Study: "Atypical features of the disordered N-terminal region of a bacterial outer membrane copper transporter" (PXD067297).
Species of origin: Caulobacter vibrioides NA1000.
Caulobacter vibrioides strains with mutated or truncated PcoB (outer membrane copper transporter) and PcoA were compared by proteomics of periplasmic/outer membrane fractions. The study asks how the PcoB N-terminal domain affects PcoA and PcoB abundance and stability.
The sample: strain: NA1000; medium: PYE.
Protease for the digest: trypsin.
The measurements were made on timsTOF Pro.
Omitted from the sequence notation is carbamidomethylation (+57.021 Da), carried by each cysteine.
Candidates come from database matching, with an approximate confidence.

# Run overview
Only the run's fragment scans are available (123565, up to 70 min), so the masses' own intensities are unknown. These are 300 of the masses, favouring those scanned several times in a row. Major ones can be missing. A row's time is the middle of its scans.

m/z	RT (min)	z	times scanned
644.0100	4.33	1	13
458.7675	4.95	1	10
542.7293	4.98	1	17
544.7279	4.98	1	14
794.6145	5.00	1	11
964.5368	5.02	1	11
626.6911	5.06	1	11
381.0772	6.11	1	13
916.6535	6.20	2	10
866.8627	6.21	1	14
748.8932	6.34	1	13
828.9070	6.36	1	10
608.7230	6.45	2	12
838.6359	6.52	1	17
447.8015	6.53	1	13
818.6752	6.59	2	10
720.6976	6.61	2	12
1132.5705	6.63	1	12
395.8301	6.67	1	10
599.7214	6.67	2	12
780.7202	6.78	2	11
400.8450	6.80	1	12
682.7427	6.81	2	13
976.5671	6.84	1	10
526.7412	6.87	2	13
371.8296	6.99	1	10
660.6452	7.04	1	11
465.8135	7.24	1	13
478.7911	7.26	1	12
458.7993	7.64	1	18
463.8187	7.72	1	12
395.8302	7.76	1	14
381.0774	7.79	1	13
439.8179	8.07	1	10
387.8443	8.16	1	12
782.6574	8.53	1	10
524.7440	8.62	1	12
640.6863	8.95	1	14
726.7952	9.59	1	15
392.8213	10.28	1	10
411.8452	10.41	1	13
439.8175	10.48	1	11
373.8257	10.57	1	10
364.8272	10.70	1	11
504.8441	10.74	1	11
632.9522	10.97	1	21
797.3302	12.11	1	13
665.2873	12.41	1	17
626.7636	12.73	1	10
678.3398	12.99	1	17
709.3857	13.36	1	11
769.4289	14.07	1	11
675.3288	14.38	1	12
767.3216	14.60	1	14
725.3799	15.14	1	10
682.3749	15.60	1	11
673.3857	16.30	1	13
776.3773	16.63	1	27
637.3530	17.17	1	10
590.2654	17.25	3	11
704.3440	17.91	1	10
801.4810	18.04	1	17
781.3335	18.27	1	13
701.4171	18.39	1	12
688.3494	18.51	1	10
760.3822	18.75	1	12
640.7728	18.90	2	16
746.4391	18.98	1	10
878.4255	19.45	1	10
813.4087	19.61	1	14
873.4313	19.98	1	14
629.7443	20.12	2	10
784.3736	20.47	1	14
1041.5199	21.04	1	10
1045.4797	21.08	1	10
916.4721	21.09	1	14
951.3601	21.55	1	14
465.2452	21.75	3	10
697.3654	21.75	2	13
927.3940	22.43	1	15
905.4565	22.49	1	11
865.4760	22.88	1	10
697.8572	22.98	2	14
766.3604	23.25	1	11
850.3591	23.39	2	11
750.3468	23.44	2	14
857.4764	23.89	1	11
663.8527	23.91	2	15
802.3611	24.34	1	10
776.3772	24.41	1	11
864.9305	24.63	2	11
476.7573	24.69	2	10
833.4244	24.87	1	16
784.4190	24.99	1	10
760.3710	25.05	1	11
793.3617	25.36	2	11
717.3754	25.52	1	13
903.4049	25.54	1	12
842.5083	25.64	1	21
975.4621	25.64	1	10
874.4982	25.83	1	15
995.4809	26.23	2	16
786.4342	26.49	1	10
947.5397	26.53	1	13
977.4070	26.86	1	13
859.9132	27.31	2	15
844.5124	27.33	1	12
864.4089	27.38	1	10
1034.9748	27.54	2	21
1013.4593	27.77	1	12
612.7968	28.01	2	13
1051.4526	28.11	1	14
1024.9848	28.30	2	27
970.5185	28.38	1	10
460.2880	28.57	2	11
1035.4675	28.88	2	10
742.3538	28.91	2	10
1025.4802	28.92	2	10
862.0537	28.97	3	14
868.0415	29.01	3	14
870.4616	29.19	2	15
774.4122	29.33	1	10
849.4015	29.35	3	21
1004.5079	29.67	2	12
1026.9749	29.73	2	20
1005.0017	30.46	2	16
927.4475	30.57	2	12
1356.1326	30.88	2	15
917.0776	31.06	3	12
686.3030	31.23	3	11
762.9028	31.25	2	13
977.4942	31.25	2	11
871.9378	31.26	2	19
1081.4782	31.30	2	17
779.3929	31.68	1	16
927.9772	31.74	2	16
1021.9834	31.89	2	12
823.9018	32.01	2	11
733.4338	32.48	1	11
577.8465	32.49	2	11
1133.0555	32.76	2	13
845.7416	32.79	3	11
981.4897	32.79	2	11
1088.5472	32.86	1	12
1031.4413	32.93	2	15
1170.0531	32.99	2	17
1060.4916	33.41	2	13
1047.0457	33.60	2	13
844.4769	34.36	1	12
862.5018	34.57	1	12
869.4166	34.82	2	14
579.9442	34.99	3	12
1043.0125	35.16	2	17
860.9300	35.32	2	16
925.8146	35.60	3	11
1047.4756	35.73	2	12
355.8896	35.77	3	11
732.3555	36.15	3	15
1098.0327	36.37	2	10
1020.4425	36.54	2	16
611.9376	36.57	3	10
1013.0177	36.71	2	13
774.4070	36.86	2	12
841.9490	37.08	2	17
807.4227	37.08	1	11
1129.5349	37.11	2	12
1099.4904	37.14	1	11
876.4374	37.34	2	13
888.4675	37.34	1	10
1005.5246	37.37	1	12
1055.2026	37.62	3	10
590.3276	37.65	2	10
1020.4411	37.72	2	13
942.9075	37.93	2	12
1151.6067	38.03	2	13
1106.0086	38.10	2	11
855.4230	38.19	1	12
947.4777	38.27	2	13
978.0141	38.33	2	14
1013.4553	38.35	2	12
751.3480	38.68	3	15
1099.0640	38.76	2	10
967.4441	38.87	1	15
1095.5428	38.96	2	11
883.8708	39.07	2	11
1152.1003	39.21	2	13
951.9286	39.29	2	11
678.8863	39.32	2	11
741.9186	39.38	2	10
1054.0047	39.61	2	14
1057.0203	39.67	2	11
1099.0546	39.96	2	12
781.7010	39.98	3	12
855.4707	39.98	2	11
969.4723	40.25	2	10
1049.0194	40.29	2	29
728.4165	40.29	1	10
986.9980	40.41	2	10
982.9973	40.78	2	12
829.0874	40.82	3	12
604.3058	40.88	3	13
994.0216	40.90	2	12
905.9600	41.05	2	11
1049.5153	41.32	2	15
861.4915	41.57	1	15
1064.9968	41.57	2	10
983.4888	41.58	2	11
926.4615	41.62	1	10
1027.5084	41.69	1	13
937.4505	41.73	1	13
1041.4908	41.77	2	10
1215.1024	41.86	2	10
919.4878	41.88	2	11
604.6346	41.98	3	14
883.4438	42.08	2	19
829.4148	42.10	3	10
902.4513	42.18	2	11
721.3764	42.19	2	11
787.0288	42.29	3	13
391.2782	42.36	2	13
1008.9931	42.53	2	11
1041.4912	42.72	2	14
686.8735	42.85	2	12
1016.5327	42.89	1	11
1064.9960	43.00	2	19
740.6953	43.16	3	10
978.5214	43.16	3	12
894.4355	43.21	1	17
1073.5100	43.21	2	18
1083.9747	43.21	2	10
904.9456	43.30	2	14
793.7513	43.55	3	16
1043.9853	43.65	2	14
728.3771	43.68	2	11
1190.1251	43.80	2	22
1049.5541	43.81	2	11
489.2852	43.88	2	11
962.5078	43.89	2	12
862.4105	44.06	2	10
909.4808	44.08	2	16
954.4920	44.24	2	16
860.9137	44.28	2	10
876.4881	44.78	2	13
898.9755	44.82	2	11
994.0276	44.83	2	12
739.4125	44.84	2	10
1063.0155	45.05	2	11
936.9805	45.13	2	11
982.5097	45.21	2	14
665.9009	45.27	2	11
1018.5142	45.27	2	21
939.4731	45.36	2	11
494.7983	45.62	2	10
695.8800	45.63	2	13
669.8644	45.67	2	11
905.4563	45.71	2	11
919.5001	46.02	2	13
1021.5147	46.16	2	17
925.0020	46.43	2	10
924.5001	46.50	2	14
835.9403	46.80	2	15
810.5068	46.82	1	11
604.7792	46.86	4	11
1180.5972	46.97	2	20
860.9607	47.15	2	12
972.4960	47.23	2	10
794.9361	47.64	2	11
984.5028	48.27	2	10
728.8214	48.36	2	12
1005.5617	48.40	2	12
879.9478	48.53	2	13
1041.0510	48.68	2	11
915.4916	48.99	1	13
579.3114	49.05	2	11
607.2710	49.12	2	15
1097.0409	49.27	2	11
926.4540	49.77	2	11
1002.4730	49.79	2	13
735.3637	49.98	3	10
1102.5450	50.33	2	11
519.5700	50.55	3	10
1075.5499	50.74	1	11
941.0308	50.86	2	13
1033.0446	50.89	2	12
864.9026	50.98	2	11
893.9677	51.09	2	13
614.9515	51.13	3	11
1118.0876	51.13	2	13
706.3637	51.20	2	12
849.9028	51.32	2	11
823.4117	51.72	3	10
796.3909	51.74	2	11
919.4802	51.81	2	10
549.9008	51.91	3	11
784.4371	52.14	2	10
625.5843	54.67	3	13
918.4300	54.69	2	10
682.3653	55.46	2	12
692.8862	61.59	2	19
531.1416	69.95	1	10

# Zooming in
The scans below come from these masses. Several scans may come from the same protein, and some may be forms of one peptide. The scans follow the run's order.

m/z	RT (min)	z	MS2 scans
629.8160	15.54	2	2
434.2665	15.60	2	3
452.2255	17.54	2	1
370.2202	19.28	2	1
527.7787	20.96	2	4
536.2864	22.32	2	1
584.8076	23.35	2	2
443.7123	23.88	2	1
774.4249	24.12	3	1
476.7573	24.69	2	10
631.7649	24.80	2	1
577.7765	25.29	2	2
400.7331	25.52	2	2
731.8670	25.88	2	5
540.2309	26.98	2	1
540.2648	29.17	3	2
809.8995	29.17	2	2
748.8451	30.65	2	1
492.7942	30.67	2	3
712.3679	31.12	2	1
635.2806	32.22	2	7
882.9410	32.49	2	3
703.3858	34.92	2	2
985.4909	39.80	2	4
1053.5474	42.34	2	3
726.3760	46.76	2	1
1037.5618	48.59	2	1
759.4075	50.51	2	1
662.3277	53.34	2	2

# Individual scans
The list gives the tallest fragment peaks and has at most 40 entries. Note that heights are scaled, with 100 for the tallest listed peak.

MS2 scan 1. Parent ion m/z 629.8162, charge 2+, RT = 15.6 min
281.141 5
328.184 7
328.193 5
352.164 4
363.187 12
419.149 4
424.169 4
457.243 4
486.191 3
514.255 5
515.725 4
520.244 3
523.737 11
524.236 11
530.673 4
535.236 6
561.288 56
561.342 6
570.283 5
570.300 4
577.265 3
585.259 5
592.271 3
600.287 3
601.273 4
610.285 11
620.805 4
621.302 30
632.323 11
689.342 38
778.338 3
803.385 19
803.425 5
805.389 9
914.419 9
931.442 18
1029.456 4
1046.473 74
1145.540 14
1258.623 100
Ranked matches:
#1 LVDQNGAPTSEK | 99%
Protein: SCO1/SenC family protein (CCNA_00249, A0A0H3C446)
Marked peaks: 328.18 b3, 363.19 y3, 523.74 y10^2+, 524.24 y10^2+ M+1, 561.29 y5, 570.28 b5, 610.29 b6-NH3, 620.81 p-H2O^2+, 621.30 p-NH3^2+, 632.32 y6, 689.34 y7, 803.39 y8, 914.42 y9-NH3, 931.44 y9, 1029.46 y10-NH3, 1046.47 y10, 1145.54 y11, 1258.62 p

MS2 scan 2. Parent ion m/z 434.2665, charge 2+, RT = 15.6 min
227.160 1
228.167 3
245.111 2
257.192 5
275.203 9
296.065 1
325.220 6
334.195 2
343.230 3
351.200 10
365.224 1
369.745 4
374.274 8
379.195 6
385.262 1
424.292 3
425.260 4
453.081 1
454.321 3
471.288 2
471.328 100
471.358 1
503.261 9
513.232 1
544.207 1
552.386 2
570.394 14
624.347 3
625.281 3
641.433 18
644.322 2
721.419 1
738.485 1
Ranked matches:
#1 EPAVPVKK | 99%
Protein: ROS/MUCR transcriptional regulator MucR2 (mucR2, A0A0H3C684)
Marked peaks: 228.17 int. VK, 275.20 y2, 325.22 int. PVK, 369.75 y7^2+, 374.27 y3, 379.20 b4-H2O, 424.29 int. VPVK, 425.26 p-H2O^2+, 471.33 y4, 570.39 y5, 641.43 y6, 721.42 b7, 738.49 y7

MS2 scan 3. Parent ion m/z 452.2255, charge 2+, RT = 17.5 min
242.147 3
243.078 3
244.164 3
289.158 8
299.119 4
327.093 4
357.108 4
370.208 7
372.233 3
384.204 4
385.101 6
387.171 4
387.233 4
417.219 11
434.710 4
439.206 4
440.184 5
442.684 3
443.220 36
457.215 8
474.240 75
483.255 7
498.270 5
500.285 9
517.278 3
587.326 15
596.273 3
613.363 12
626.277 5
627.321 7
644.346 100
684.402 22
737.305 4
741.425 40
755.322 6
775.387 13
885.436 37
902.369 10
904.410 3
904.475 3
Ranked matches:
#1 QMGLGQGGR | 99%
Protein: ROS/MUCR transcriptional regulator MucR2 (mucR2, A0A0H3C684)
Marked peaks: 243.08 b2-NH3, 289.16 y3, 299.12 b3-H2O, 417.22 y4, 443.22 p-H2O^2+, 457.22 y5-NH3, 474.24 y5, 587.33 y6, 627.32 y7-NH3, 644.35 y7, 775.39 y8

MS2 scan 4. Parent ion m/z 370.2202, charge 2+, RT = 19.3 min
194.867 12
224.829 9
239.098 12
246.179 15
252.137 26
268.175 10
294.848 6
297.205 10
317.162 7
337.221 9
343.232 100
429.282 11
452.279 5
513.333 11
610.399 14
Against scan 2, the neutral mass is about 128.09 Da lighter. Moved by the same mass: that scan's y3 to 246.18 (y2 here), y4 to 343.23 (y3 here), y6 to 513.33 (y5 here), y7 to 610.40 (y6 here).
Ranked matches:
#1 EPAVPVK | 95%
Protein: ROS/MUCR transcriptional regulator MucR2 (mucR2, A0A0H3C684)
Marked peaks: 246.18 y2, 343.23 y3, 513.33 y5, 610.40 y6

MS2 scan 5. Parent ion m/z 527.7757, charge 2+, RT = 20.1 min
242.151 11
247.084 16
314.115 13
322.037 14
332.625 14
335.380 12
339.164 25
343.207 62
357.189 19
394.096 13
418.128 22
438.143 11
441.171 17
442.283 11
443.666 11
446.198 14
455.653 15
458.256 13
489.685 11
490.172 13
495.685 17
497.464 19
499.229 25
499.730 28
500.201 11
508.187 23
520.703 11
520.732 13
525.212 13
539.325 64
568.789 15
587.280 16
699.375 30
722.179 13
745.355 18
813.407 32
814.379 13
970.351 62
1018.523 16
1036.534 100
Ranked matches:
#1 QLNCPVPAR | 99%
Protein: Uncharacterized protein (CCNA_01026, A0A0H3C6A8)
Marked peaks: 242.15 b2, 339.16 b3-NH3, 343.21 y3, 442.28 y4, 539.33 y5, 699.38 y6, 813.41 y7

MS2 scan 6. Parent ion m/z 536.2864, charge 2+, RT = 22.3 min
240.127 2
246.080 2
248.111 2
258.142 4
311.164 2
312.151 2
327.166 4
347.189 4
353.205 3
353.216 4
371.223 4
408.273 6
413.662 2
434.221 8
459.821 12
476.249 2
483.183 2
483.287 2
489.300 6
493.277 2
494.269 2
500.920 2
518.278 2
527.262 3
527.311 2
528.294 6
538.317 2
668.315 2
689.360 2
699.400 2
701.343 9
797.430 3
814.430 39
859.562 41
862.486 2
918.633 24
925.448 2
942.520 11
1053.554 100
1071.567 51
Ranked matches:
#1 VTGTGEGVIAAP | 60%
Protein: Competence/damage-inducible protein CinA (CCNA_02756, A0A0H3CBF9), if the peptide is right
Marked peaks: 258.14 b3, 353.22 y4-H2O, 371.22 y4, 527.31 y6, 701.34 b8, 814.43 b9

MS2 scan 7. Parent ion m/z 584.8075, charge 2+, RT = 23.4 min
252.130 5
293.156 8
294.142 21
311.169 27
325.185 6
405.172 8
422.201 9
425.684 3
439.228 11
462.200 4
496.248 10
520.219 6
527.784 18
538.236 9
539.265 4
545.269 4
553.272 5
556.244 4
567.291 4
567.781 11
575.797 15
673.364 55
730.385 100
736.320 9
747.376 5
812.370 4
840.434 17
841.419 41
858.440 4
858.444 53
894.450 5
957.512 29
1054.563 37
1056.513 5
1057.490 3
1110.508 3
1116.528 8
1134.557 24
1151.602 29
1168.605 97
Ranked matches:
#1 NPVQGPPGFQK | 99%
Protein: Competence/damage-inducible protein CinA (CCNA_02756, A0A0H3CBF9)
Marked peaks: 293.16 b3-H2O, 294.14 b3-NH3, 311.17 b3, 325.19 int. PVQ, 422.20 b4-NH3, 439.23 b4, 496.25 b5, 527.78 y10^2+, 575.80 p-H2O^2+, 673.36 y6, 730.39 y7, 747.38 b8, 841.42 y8-NH3, 858.44 y8, 894.45 b9, 957.51 y9, 1054.56 y10, 1168.61 p

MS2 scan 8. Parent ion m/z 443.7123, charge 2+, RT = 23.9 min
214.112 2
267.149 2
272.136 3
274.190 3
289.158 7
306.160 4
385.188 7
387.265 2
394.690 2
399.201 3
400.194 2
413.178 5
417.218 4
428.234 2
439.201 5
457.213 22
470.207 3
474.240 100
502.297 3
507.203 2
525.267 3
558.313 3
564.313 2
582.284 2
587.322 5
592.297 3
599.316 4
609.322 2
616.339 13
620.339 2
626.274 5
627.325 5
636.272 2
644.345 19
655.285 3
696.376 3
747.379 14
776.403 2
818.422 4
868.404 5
Compared with scan 3, the neutral mass is about 17.03 Da lighter. The peaks in common include that scan's y3, y4, y5, y6 and y7.
Ranked matches:
#1 (pyro)-QMGLGQGGR | 99%
Protein: ROS/MUCR transcriptional regulator MucR2 (mucR2, A0A0H3C684)
Marked peaks: 272.14 y3-NH3, 289.16 y3, 385.19 a4, 400.19 y4-NH3, 413.18 b4, 417.22 y4, 457.21 y5-NH3, 470.21 b5, 474.24 y5, 587.32 y6, 627.33 y7-NH3, 644.35 y7, 655.29 b7

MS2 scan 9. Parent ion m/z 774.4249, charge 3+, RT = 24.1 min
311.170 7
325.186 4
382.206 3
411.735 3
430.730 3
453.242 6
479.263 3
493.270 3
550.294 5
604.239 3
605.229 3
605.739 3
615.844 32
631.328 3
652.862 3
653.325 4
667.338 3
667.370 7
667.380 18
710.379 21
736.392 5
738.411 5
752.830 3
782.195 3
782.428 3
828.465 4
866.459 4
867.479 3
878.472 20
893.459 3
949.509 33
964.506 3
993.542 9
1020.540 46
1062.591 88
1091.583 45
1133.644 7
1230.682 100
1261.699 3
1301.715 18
Ranked matches:
#1 AEKPAAAAPAAAAPAPVQAPAPSPAK | 90%
Protein: Uncharacterized protein (CCNA_00729, A0A0H3C7N4)
Marked peaks: 311.17 b3-H2O, 325.19 y7-H2O^2+, 382.21 int. PAAAA, 430.73 b10-H2O^2+, 479.26 b5-H2O, 550.29 b6-H2O, 615.84 y13^2+, 667.38 y7, 710.38 b8, 738.41 y8, 866.46 y9, 867.48 b20-H2O^2+, 878.47 b10, 949.51 b11, 1020.54 b12, 1062.59 y11, 1091.58 b13, 1133.64 y12, 1230.68 y13, 1301.72 y14

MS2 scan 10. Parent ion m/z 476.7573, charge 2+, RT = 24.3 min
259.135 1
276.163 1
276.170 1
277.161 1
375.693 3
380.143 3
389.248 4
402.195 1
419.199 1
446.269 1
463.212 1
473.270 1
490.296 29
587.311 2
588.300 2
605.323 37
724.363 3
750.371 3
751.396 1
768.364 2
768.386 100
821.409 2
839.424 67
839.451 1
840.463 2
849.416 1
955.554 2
Ranked matches:
#1 IAYDTLTR | 99%
Protein: Uncharacterized protein (CCNA_01026, A0A0H3C6A8)
Marked peaks: 375.69 y6-H2O^2+, 380.14 int. YDT, 389.25 y3, 463.21 b4, 473.27 y4-NH3, 490.30 y4, 587.31 y5-H2O, 588.30 y5-NH3, 605.32 y5, 750.37 y6-H2O, 768.39 y6, 821.41 y7-H2O, 839.42 y7

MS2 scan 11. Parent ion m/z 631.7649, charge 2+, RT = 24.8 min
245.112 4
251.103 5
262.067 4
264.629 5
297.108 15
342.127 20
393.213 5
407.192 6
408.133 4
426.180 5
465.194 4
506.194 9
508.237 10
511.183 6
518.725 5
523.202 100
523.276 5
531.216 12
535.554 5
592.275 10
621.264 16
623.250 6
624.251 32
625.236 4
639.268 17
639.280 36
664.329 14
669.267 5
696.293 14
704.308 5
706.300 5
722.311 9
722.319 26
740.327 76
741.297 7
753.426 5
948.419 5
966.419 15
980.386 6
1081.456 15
Ranked matches:
#1 TKYDMTPEDY | 99%
Protein: ROS/MUCR transcriptional regulator MucR2 (mucR2, A0A0H3C684)
Marked peaks: 297.11 y2, 342.13 int. PED, 393.21 b3, 407.19 int. KYD, 508.24 b4, 511.18 int. YDMT, 523.20 y4, 621.26 b5-H2O, 623.25 p-NH3^2+, 624.25 y5, 639.28 b5, 722.32 b6-H2O, 740.33 b6, 948.42 b8-H2O, 966.42 b8, 1081.46 b9

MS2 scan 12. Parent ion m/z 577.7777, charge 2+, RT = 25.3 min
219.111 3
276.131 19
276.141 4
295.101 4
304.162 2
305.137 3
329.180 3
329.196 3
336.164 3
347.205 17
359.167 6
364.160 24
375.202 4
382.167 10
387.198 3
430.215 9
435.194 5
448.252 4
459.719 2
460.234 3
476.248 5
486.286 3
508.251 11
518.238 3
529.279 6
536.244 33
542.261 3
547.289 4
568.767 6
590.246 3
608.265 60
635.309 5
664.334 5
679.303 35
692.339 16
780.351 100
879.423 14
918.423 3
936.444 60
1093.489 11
Ranked matches:
#1 AFGVTAPEHPE | 99%
Protein: Competence/damage-inducible protein CinA (CCNA_02756, A0A0H3CBF9)
Marked peaks: 219.11 b2, 276.13 b3, 329.18 int. GVTA, 347.21 a4, 364.16 y3-H2O, 375.20 b4, 382.17 y3, 435.19 int. APEH, 448.25 a5, 459.72 y9-H2O^2+, 476.25 b5, 529.28 b6-H2O, 542.26 y10^2+, 547.29 b6, 568.77 p-H2O^2+, 590.25 y5-H2O, 608.27 y5, 679.30 y6, 780.35 y7, 879.42 y8, 918.42 y9-H2O, 936.44 y9

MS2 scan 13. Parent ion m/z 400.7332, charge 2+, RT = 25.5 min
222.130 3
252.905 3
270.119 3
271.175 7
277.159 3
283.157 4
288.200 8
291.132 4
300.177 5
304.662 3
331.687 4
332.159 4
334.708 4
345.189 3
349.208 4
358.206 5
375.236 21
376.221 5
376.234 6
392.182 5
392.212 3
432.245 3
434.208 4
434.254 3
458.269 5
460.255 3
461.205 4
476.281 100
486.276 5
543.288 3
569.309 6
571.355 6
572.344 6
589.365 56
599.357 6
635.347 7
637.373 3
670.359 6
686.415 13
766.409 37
Ranked matches:
#1 NPLTSLR | 65%
#2 NPLTSIR | 35%
Protein: Lipoprotein (CCNA_02747, A0A0H3CD03)
Marked peaks (top candidate): 271.18 y2-NH3, 288.20 y2, 334.71 y6-H2O^2+, 358.21 y3-NH3, 375.24 y3, 458.27 y4-H2O, 476.28 y4, 571.36 y5-H2O, 572.34 y5-NH3, 589.37 y5, 686.42 y6

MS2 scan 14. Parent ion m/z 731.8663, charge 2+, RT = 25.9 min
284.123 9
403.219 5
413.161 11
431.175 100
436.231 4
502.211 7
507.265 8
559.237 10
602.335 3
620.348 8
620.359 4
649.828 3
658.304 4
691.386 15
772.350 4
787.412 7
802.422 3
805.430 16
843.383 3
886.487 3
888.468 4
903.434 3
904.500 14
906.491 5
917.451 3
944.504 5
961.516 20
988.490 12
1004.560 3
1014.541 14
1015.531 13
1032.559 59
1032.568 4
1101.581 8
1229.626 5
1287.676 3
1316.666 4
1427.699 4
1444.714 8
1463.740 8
Ranked matches:
#1 QVHAALANVGAPDAE | 99%
Protein: ROS/MUCR transcriptional regulator MucR2 (mucR2, A0A0H3C684)
Marked peaks: 284.12 int. APD, 403.22 b8^2+, 413.16 y4-H2O, 431.18 y4, 436.23 b4, 502.21 y5, 507.27 b5, 559.24 y6, 602.34 b6-H2O, 620.35 b6, 649.83 b14-NH3^2+, 658.30 y7, 691.39 b7, 772.35 y8, 787.41 b8-H2O, 805.43 b8, 843.38 y9, 886.49 b9-H2O, 904.50 b9, 944.50 b10-NH3, 961.52 b10, 1004.56 a11, 1014.54 b11-H2O, 1015.53 b11-NH3, 1032.56 b11, 1316.67 y14-H2O

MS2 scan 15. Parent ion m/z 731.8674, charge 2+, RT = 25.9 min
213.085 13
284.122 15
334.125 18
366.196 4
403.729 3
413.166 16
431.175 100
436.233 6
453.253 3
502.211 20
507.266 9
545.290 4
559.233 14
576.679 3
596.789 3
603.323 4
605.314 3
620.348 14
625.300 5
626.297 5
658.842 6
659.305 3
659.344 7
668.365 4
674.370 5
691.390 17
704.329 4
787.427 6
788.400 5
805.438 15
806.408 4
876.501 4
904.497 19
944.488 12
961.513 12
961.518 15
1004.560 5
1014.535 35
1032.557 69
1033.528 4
The same precursor as scan 14 and at about the same time. The peaks in common include that scan's b7, b8, b9, b10, b11, y4, y5 and y6.
Ranked matches:
#1 QVHAALANVGAPDAE | 99%
Protein: ROS/MUCR transcriptional regulator MucR2 (mucR2, A0A0H3C684)
Marked peaks: 213.09 int. PD, 284.12 int. APD, 334.13 y3, 413.17 y4-H2O, 431.18 y4, 436.23 b4, 502.21 y5, 507.27 b5, 559.23 y6, 603.32 b6-NH3, 620.35 b6, 658.84 y14-H2O^2+, 659.34 y14-H2O^2+ M+1, 674.37 b7-NH3, 691.39 b7, 787.43 b8-H2O, 788.40 b8-NH3, 805.44 b8, 876.50 a9, 904.50 b9, 944.49 b10-NH3, 961.52 b10, 1004.56 a11, 1014.54 b11-H2O, 1032.56 b11

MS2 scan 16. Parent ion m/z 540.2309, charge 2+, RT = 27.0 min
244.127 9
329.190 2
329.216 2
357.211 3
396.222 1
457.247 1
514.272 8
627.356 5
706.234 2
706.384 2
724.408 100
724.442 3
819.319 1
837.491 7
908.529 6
Ranked matches:
#1 MEDQSDLIE | 70%
Protein: ROS/MUCR transcriptional regulator MucR2 (mucR2, A0A0H3C684), if the peptide is right
Marked peaks: 706.23 b6, 819.32 b7

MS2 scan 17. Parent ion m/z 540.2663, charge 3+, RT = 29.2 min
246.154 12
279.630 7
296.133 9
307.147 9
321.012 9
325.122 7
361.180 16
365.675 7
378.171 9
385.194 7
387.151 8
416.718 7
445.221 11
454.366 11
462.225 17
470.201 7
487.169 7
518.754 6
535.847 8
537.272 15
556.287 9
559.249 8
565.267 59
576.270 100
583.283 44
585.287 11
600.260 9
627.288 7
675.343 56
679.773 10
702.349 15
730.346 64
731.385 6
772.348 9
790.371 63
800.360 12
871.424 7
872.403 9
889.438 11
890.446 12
Ranked matches:
#1 SHASSLFVDVNTDAR | 99%
Protein: Uncharacterized protein (CCNA_01026, A0A0H3C6A8)
Marked peaks: 246.15 y2, 279.63 y5-H2O^2+, 296.13 b3, 361.18 y3, 365.68 b7^2+, 445.22 y8^2+, 462.23 y4, 470.20 b5, 518.75 y9^2+, 559.25 y5-NH3, 565.27 b6-H2O, 576.27 y5, 583.28 b6, 675.34 y6, 702.35 a7, 730.35 b7, 772.35 y7-H2O, 790.37 y7, 871.42 y8-H2O, 872.40 y8-NH3, 889.44 y8, 890.45 y8 M+1

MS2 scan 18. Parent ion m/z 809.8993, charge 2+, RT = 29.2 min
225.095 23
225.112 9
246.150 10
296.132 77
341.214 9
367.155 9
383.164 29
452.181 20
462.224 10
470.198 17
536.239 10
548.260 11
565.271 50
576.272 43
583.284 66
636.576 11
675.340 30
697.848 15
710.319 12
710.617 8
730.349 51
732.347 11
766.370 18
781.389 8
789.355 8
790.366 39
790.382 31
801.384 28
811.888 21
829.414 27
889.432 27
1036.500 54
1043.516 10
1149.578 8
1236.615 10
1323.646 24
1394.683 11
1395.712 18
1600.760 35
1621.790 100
The same neutral mass as scan 17, at another charge and at about the same time. Shared peaks include that scan's b5, b6, b7, y4, y5, y6, y7 and y8.
Ranked matches:
#1 SHASSLFVDVNTDAR | 99%
Protein: Uncharacterized protein (CCNA_01026, A0A0H3C6A8)
Marked peaks: 225.10 b2, 296.13 b3, 383.16 b4, 452.18 b5-H2O, 462.22 y4, 470.20 b5, 565.27 b6-H2O, 576.27 y5, 583.28 b6, 675.34 y6, 697.85 y13^2+, 730.35 b7, 766.37 y14^2+, 790.37 y7, 801.38 p-NH3^2+, 829.41 b8, 889.43 y8, 1036.50 y9, 1043.52 b10, 1149.58 y10, 1236.62 y11, 1323.65 y12, 1394.68 y13

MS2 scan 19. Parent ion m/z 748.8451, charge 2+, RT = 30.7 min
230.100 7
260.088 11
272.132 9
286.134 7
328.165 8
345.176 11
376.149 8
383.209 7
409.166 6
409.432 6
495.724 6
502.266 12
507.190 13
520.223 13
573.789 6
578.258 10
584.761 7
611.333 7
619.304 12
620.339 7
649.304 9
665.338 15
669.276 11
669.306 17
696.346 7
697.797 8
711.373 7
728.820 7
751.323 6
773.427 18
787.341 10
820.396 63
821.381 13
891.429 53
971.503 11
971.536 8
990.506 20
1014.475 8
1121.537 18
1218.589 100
Ranked matches:
#1 DYPMVAPNYAEAR | 90%
Protein: ROS/MUCR transcriptional regulator MucR2 (mucR2, A0A0H3C684)
Marked peaks: 328.17 int. PMV, 376.15 b3, 507.19 b4, 820.40 y7, 891.43 y8, 990.51 y9, 1121.54 y10, 1218.59 y11

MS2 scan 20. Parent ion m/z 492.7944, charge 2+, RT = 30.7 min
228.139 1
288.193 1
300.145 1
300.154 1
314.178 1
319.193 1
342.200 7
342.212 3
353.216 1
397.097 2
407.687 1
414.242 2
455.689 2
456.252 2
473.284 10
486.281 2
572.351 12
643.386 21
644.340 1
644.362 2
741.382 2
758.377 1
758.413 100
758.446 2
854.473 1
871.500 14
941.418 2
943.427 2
Ranked matches:
#1 IIDAVNALR | 99%
Protein: Competence/damage-inducible protein CinA (CCNA_02756, A0A0H3CBF9)
Marked peaks: 300.15 int. IDA, 342.20 b3, 342.21 y3-NH3, 456.25 y4-NH3, 473.28 y4, 572.35 y5, 643.39 y6, 741.38 y7-NH3, 758.41 y7, 854.47 y8-NH3, 871.50 y8

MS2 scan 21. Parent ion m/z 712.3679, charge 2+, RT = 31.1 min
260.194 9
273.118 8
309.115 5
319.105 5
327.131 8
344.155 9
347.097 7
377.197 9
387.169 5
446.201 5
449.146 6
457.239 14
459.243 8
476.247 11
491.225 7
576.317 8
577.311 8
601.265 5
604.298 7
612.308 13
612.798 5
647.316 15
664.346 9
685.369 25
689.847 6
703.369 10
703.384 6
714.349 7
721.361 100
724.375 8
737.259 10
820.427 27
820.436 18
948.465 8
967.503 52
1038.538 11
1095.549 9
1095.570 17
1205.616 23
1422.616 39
Ranked matches:
#1 LSQGAFVGSTVAMR | 99%
Protein: Uncharacterized protein (CCNA_00729, A0A0H3C7N4)
Marked peaks: 273.12 int. SQG, 344.16 int. SQGA, 377.20 y3, 457.24 b5, 459.24 y4-NH3, 576.32 a6, 577.31 y5, 604.30 b6, 612.31 y12^2+, 647.32 y6-NH3, 664.35 y6, 685.37 b7-H2O, 703.37 p-H2O^2+, 703.38 b7, 721.36 y7, 820.44 y8, 948.47 b10, 967.50 y9, 1038.54 y10, 1095.57 y11, 1205.62 y12-H2O

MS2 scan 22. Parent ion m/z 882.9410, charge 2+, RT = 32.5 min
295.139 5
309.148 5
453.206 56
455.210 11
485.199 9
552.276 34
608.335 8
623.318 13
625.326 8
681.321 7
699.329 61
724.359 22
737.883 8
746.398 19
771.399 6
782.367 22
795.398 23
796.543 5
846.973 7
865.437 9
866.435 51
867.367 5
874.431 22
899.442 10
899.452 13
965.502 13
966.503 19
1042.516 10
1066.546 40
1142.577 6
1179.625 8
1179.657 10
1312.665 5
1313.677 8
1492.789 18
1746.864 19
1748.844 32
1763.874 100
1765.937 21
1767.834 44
Ranked matches:
#1 ASDPNTLTVAATAVPHAE | 99%
Protein: Lipoprotein (CCNA_02747, A0A0H3CD03)
Marked peaks: 453.21 y4, 485.20 b5, 552.28 y5, 623.32 y6, 681.32 b7-H2O, 699.33 b7, 724.36 y7, 737.88 y15-NH3^2+, 746.40 y15^2+, 782.37 b8-H2O, 795.40 y8, 866.44 y9, 874.43 p-NH3^2+, 899.44 b9, 965.50 y10, 1066.55 y11, 1142.58 b12, 1179.63 y12, 1312.67 b14

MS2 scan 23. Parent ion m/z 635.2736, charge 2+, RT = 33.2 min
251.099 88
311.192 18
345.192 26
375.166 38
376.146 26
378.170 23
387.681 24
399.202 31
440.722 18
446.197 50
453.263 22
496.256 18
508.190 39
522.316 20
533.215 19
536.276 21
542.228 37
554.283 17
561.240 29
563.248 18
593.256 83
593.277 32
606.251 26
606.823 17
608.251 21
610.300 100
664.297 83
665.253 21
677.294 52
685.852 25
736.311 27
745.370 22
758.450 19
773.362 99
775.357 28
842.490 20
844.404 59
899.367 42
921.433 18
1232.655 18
Against scan 19, the neutral mass is about 227.14 Da lighter. Shared peaks include scan 19's b3. Moved by the same mass: that scan's y7 to 593.26 (y5 here), y8 to 664.30 (y6 here).
Ranked matches:
#1 DYPMVAPNYAE | 55%
Protein: ROS/MUCR transcriptional regulator MucR2 (mucR2, A0A0H3C684), if the peptide is right
Marked peaks: 251.10 a2, 375.17 int. PNY, 376.15 b3, 399.20 int. PMVA, 496.26 int. PMVAP, 593.26 y5, 606.25 b5, 610.30 int. PMVAPN, 664.30 y6, 677.29 b6

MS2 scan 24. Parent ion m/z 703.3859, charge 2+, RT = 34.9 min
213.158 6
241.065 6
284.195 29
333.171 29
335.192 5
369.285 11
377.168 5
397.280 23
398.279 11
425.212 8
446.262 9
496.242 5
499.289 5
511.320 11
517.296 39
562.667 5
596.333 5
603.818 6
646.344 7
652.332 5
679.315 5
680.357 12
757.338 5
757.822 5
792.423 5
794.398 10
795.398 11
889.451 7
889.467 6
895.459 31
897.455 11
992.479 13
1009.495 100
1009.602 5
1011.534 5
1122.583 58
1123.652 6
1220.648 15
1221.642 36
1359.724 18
Ranked matches:
#1 LAVINTNYALDAK | 99%
Protein: Lipoprotein (CCNA_02747, A0A0H3CD03)
Marked peaks: 213.16 int. VI, 284.20 b3, 333.17 y3, 369.29 a4, 397.28 b4, 446.26 y4, 496.24 y9-H2O^2+, 499.29 y5-H2O, 511.32 b5, 517.30 y5, 680.36 y6, 794.40 y7, 795.40 y7 M+1, 889.47 b8, 895.46 y8, 992.48 y9-NH3, 1009.50 y9, 1122.58 y10, 1221.64 y11

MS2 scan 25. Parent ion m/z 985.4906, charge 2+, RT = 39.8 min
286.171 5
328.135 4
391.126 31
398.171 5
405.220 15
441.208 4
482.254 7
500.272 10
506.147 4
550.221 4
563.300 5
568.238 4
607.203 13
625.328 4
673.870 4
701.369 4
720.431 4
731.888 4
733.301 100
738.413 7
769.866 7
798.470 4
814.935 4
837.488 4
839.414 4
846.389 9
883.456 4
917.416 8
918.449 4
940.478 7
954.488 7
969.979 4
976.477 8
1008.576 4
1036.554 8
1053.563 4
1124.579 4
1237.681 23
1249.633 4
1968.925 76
Ranked matches:
#1 SIAEVPNGATIAIPNDASTE | 90%
Protein: Lipoprotein (CCNA_02747, A0A0H3CD03)
Marked peaks: 398.17 int. PNDA, 441.21 int. PNGAT, 482.25 b5-H2O, 500.27 b5, 733.30 y7, 839.41 b9, 846.39 y8, 917.42 y9, 940.48 b10, 976.48 p-H2O^2+, 1053.56 b11, 1124.58 b12, 1237.68 b13

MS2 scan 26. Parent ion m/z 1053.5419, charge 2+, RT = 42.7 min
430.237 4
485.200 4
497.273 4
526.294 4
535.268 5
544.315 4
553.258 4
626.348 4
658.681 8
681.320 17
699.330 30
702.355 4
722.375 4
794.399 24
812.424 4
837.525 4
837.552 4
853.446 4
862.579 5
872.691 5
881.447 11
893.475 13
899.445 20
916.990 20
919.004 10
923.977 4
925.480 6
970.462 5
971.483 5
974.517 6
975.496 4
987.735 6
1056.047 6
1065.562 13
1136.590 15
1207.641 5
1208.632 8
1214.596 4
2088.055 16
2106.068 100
Compared with scan 22, the neutral mass is about 341.20 Da heavier. Shared peaks include scan 22's b5, b7 and b9. Moved by the same mass: scan 22's y4 to 794.40 (y7 here), y5 to 893.48 (y8 here), y7 to 1065.56 (y10 here), y8 to 1136.59 (y11 here), y9 to 1207.64 (y12 here).
Ranked matches:
#1 ASDPNTLTVAATAVPHAEVLE | 90%
Protein: Lipoprotein (CCNA_02747, A0A0H3CD03)
Marked peaks: 485.20 b5, 626.35 int. PNTLTV, 681.32 b7-H2O, 699.33 b7, 794.40 y7, 881.45 b9-H2O, 893.48 y8, 899.45 b9, 916.99 y18^2+, 971.48 b20-NH3^2+, 974.52 y19^2+, 1065.56 y10, 1136.59 y11, 1207.64 y12, 2106.07 p

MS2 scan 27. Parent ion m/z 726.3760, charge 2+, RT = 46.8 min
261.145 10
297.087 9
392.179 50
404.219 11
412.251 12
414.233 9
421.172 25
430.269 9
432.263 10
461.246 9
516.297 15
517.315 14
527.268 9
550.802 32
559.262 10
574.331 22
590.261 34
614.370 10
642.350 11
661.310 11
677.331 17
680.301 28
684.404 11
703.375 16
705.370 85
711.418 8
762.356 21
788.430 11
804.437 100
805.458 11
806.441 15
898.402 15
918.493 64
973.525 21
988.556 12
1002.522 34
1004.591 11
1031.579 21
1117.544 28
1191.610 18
Ranked matches:
#1 KSITPDYLICLE | 85%
Protein: ROS/MUCR transcriptional regulator MucR2 (mucR2, A0A0H3C684)
Marked peaks: 261.15 y2, 412.25 b4-H2O, 421.17 y3, 430.27 b4, 516.30 b9^2+, 642.35 b6, 762.36 int. PDYLIC, 918.49 b8, 1031.58 b9, 1191.61 b10

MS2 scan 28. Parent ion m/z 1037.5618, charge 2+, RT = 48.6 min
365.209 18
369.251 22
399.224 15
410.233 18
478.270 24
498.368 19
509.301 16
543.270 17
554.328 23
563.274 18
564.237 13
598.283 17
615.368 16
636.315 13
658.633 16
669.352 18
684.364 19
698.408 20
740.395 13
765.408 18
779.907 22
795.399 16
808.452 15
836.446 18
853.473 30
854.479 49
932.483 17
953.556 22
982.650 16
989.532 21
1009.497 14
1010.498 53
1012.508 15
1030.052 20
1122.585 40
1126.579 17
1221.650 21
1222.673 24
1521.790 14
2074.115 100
Relative to scan 24, this peptide measures about 668.35 Da heavier. Recurring here: that scan's y9, y10 and y11.
Ranked matches:
#1 VLNQVDLAVINTNYALDAK | 90%
Protein: Lipoprotein (CCNA_02747, A0A0H3CD03)
Marked peaks: 399.22 int. VDLA, 554.33 b5, 669.35 b6, 765.41 b7-NH3, 836.45 b8-NH3, 853.47 b8, 1009.50 y9, 1122.59 y10, 1221.65 y11, 2074.12 p

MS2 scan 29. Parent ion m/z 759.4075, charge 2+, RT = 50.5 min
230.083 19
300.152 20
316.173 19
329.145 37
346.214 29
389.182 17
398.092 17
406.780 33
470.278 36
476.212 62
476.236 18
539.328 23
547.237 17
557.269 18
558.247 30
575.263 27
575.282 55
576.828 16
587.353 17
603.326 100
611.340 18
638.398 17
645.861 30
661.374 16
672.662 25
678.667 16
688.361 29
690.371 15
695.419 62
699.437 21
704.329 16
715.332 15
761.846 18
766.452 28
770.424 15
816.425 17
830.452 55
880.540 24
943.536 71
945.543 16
Ranked matches:
#1 DNVFVLAGVPSIMR | 85%
Marked peaks: 329.15 b3, 346.21 int. VFV, 476.21 b4, 557.27 b5-H2O, 558.25 b5-NH3, 575.28 b5, 603.33 y5, 688.36 b6, 816.43 b8, 830.45 y8, 943.54 y9

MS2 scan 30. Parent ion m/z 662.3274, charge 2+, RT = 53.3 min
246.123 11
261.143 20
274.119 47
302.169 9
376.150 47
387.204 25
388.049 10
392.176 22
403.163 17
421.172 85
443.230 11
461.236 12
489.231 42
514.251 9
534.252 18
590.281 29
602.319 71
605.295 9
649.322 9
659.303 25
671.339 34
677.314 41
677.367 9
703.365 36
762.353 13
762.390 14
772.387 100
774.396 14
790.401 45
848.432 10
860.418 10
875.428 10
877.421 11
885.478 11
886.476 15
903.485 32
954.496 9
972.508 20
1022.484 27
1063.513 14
Relative to scan 27, this peptide measures about 128.10 Da lighter. The peaks in common include scan 27's y2 and y3. Shifted by that mass: that scan's b4 to 302.17 (b3 here), b6 to 514.25 (b5 here), b8 to 790.40 (b7 here), b9 to 903.49 (b8 here), b10 to 1063.51 (b9 here).
Ranked matches:
#1 SITPDYLICLE | 99%
Protein: ROS/MUCR transcriptional regulator MucR2 (mucR2, A0A0H3C684)
Marked peaks: 261.14 y2, 274.12 int. IC, 302.17 b3, 376.15 int. PDY, 387.20 int. LIC, 403.16 y3-H2O, 421.17 y3, 489.23 int. PDYL, 514.25 b5, 534.25 y4, 602.32 int. PDYLI, 649.32 a6, 659.30 b6-H2O, 677.31 b6, 762.35 int. PDYLIC, 772.39 b7-H2O, 790.40 b7, 885.48 b8-H2O, 903.49 b8, 1022.48 y8, 1063.51 b9

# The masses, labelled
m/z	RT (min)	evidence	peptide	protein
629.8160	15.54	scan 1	LVDQNGAPTSEK	SCO1/SenC family protein (A0A0H3C446)
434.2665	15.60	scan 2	EPAVPVKK	mucR2
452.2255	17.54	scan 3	QMGLGQGGR	mucR2
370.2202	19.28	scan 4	EPAVPVK	mucR2
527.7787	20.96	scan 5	QLNCPVPAR	Uncharacterized protein (A0A0H3C6A8)
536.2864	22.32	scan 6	VTGTGEGVIAAP (uncertain)	Competence/damage-inducible protein CinA (A0A0H3CBF9), if the peptide is right
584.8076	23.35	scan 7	NPVQGPPGFQK	Competence/damage-inducible protein CinA (A0A0H3CBF9)
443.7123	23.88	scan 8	(pyro)-QMGLGQGGR	mucR2
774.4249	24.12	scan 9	AEKPAAAAPAAAAPAPVQAPAPSPAK	Uncharacterized protein (A0A0H3C7N4)
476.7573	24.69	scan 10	IAYDTLTR	Uncharacterized protein (A0A0H3C6A8)
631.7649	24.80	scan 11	TKYDMTPEDY	mucR2
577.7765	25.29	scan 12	AFGVTAPEHPE	Competence/damage-inducible protein CinA (A0A0H3CBF9)
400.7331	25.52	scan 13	NPLTSLR (I or L uncertain)	Lipoprotein (A0A0H3CD03)
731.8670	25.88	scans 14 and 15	QVHAALANVGAPDAE	mucR2
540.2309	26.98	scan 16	MEDQSDLIE (uncertain)	mucR2, if the peptide is right
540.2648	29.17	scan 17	SHASSLFVDVNTDAR	Uncharacterized protein (A0A0H3C6A8)
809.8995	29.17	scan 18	SHASSLFVDVNTDAR	Uncharacterized protein (A0A0H3C6A8)
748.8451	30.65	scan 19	DYPMVAPNYAEAR	mucR2
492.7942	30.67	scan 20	IIDAVNALR	Competence/damage-inducible protein CinA (A0A0H3CBF9)
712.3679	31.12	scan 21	LSQGAFVGSTVAMR	Uncharacterized protein (A0A0H3C7N4)
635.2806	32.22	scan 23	DYPMVAPNYAE (uncertain)	mucR2, if the peptide is right
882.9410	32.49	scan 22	ASDPNTLTVAATAVPHAE	Lipoprotein (A0A0H3CD03)
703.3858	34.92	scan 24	LAVINTNYALDAK	Lipoprotein (A0A0H3CD03)
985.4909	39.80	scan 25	SIAEVPNGATIAIPNDASTE	Lipoprotein (A0A0H3CD03)
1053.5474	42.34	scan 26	ASDPNTLTVAATAVPHAEVLE	Lipoprotein (A0A0H3CD03)
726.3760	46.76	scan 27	KSITPDYLICLE	mucR2
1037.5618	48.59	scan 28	VLNQVDLAVINTNYALDAK	Lipoprotein (A0A0H3CD03)
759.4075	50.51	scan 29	DNVFVLAGVPSIMR	-
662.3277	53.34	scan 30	SITPDYLICLE	mucR2

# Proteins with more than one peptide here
- Scans 2, 3, 4, 8, 11, 14, 15, 19, 27 and 30: 8 peptides of ROS/MUCR transcriptional regulator MucR2 (mucR2, A0A0H3C684). These scans cover residues 35-49, 56-74, 88-97, 106-118 and 124-132 of its 139 residues. Scans 16 and 23 may belong here too.
- Scans 5, 10, 17 and 18: 3 peptides of Uncharacterized protein (CCNA_01026, A0A0H3C6A8). These scans cover residues 147-155, 192-206 and 226-233 of its 239 residues.
- Scans 7, 12 and 20: 3 peptides of Competence/damage-inducible protein CinA (CCNA_02756, A0A0H3CBF9). These scans cover residues 53-61, 88-98 and 129-139 of its 252 residues. Scan 6 may belong here too.
- Scans 9 and 21: 2 peptides of Uncharacterized protein (CCNA_00729, A0A0H3C7N4). These scans cover residues 158-183 and 216-229 of its 434 residues.
- Scans 13, 22, 24, 25, 26 and 28: 6 peptides of Lipoprotein (CCNA_02747, A0A0H3CD03). These scans cover residues 29-49, 124-143, 163-169 and 191-209 of its 270 residues.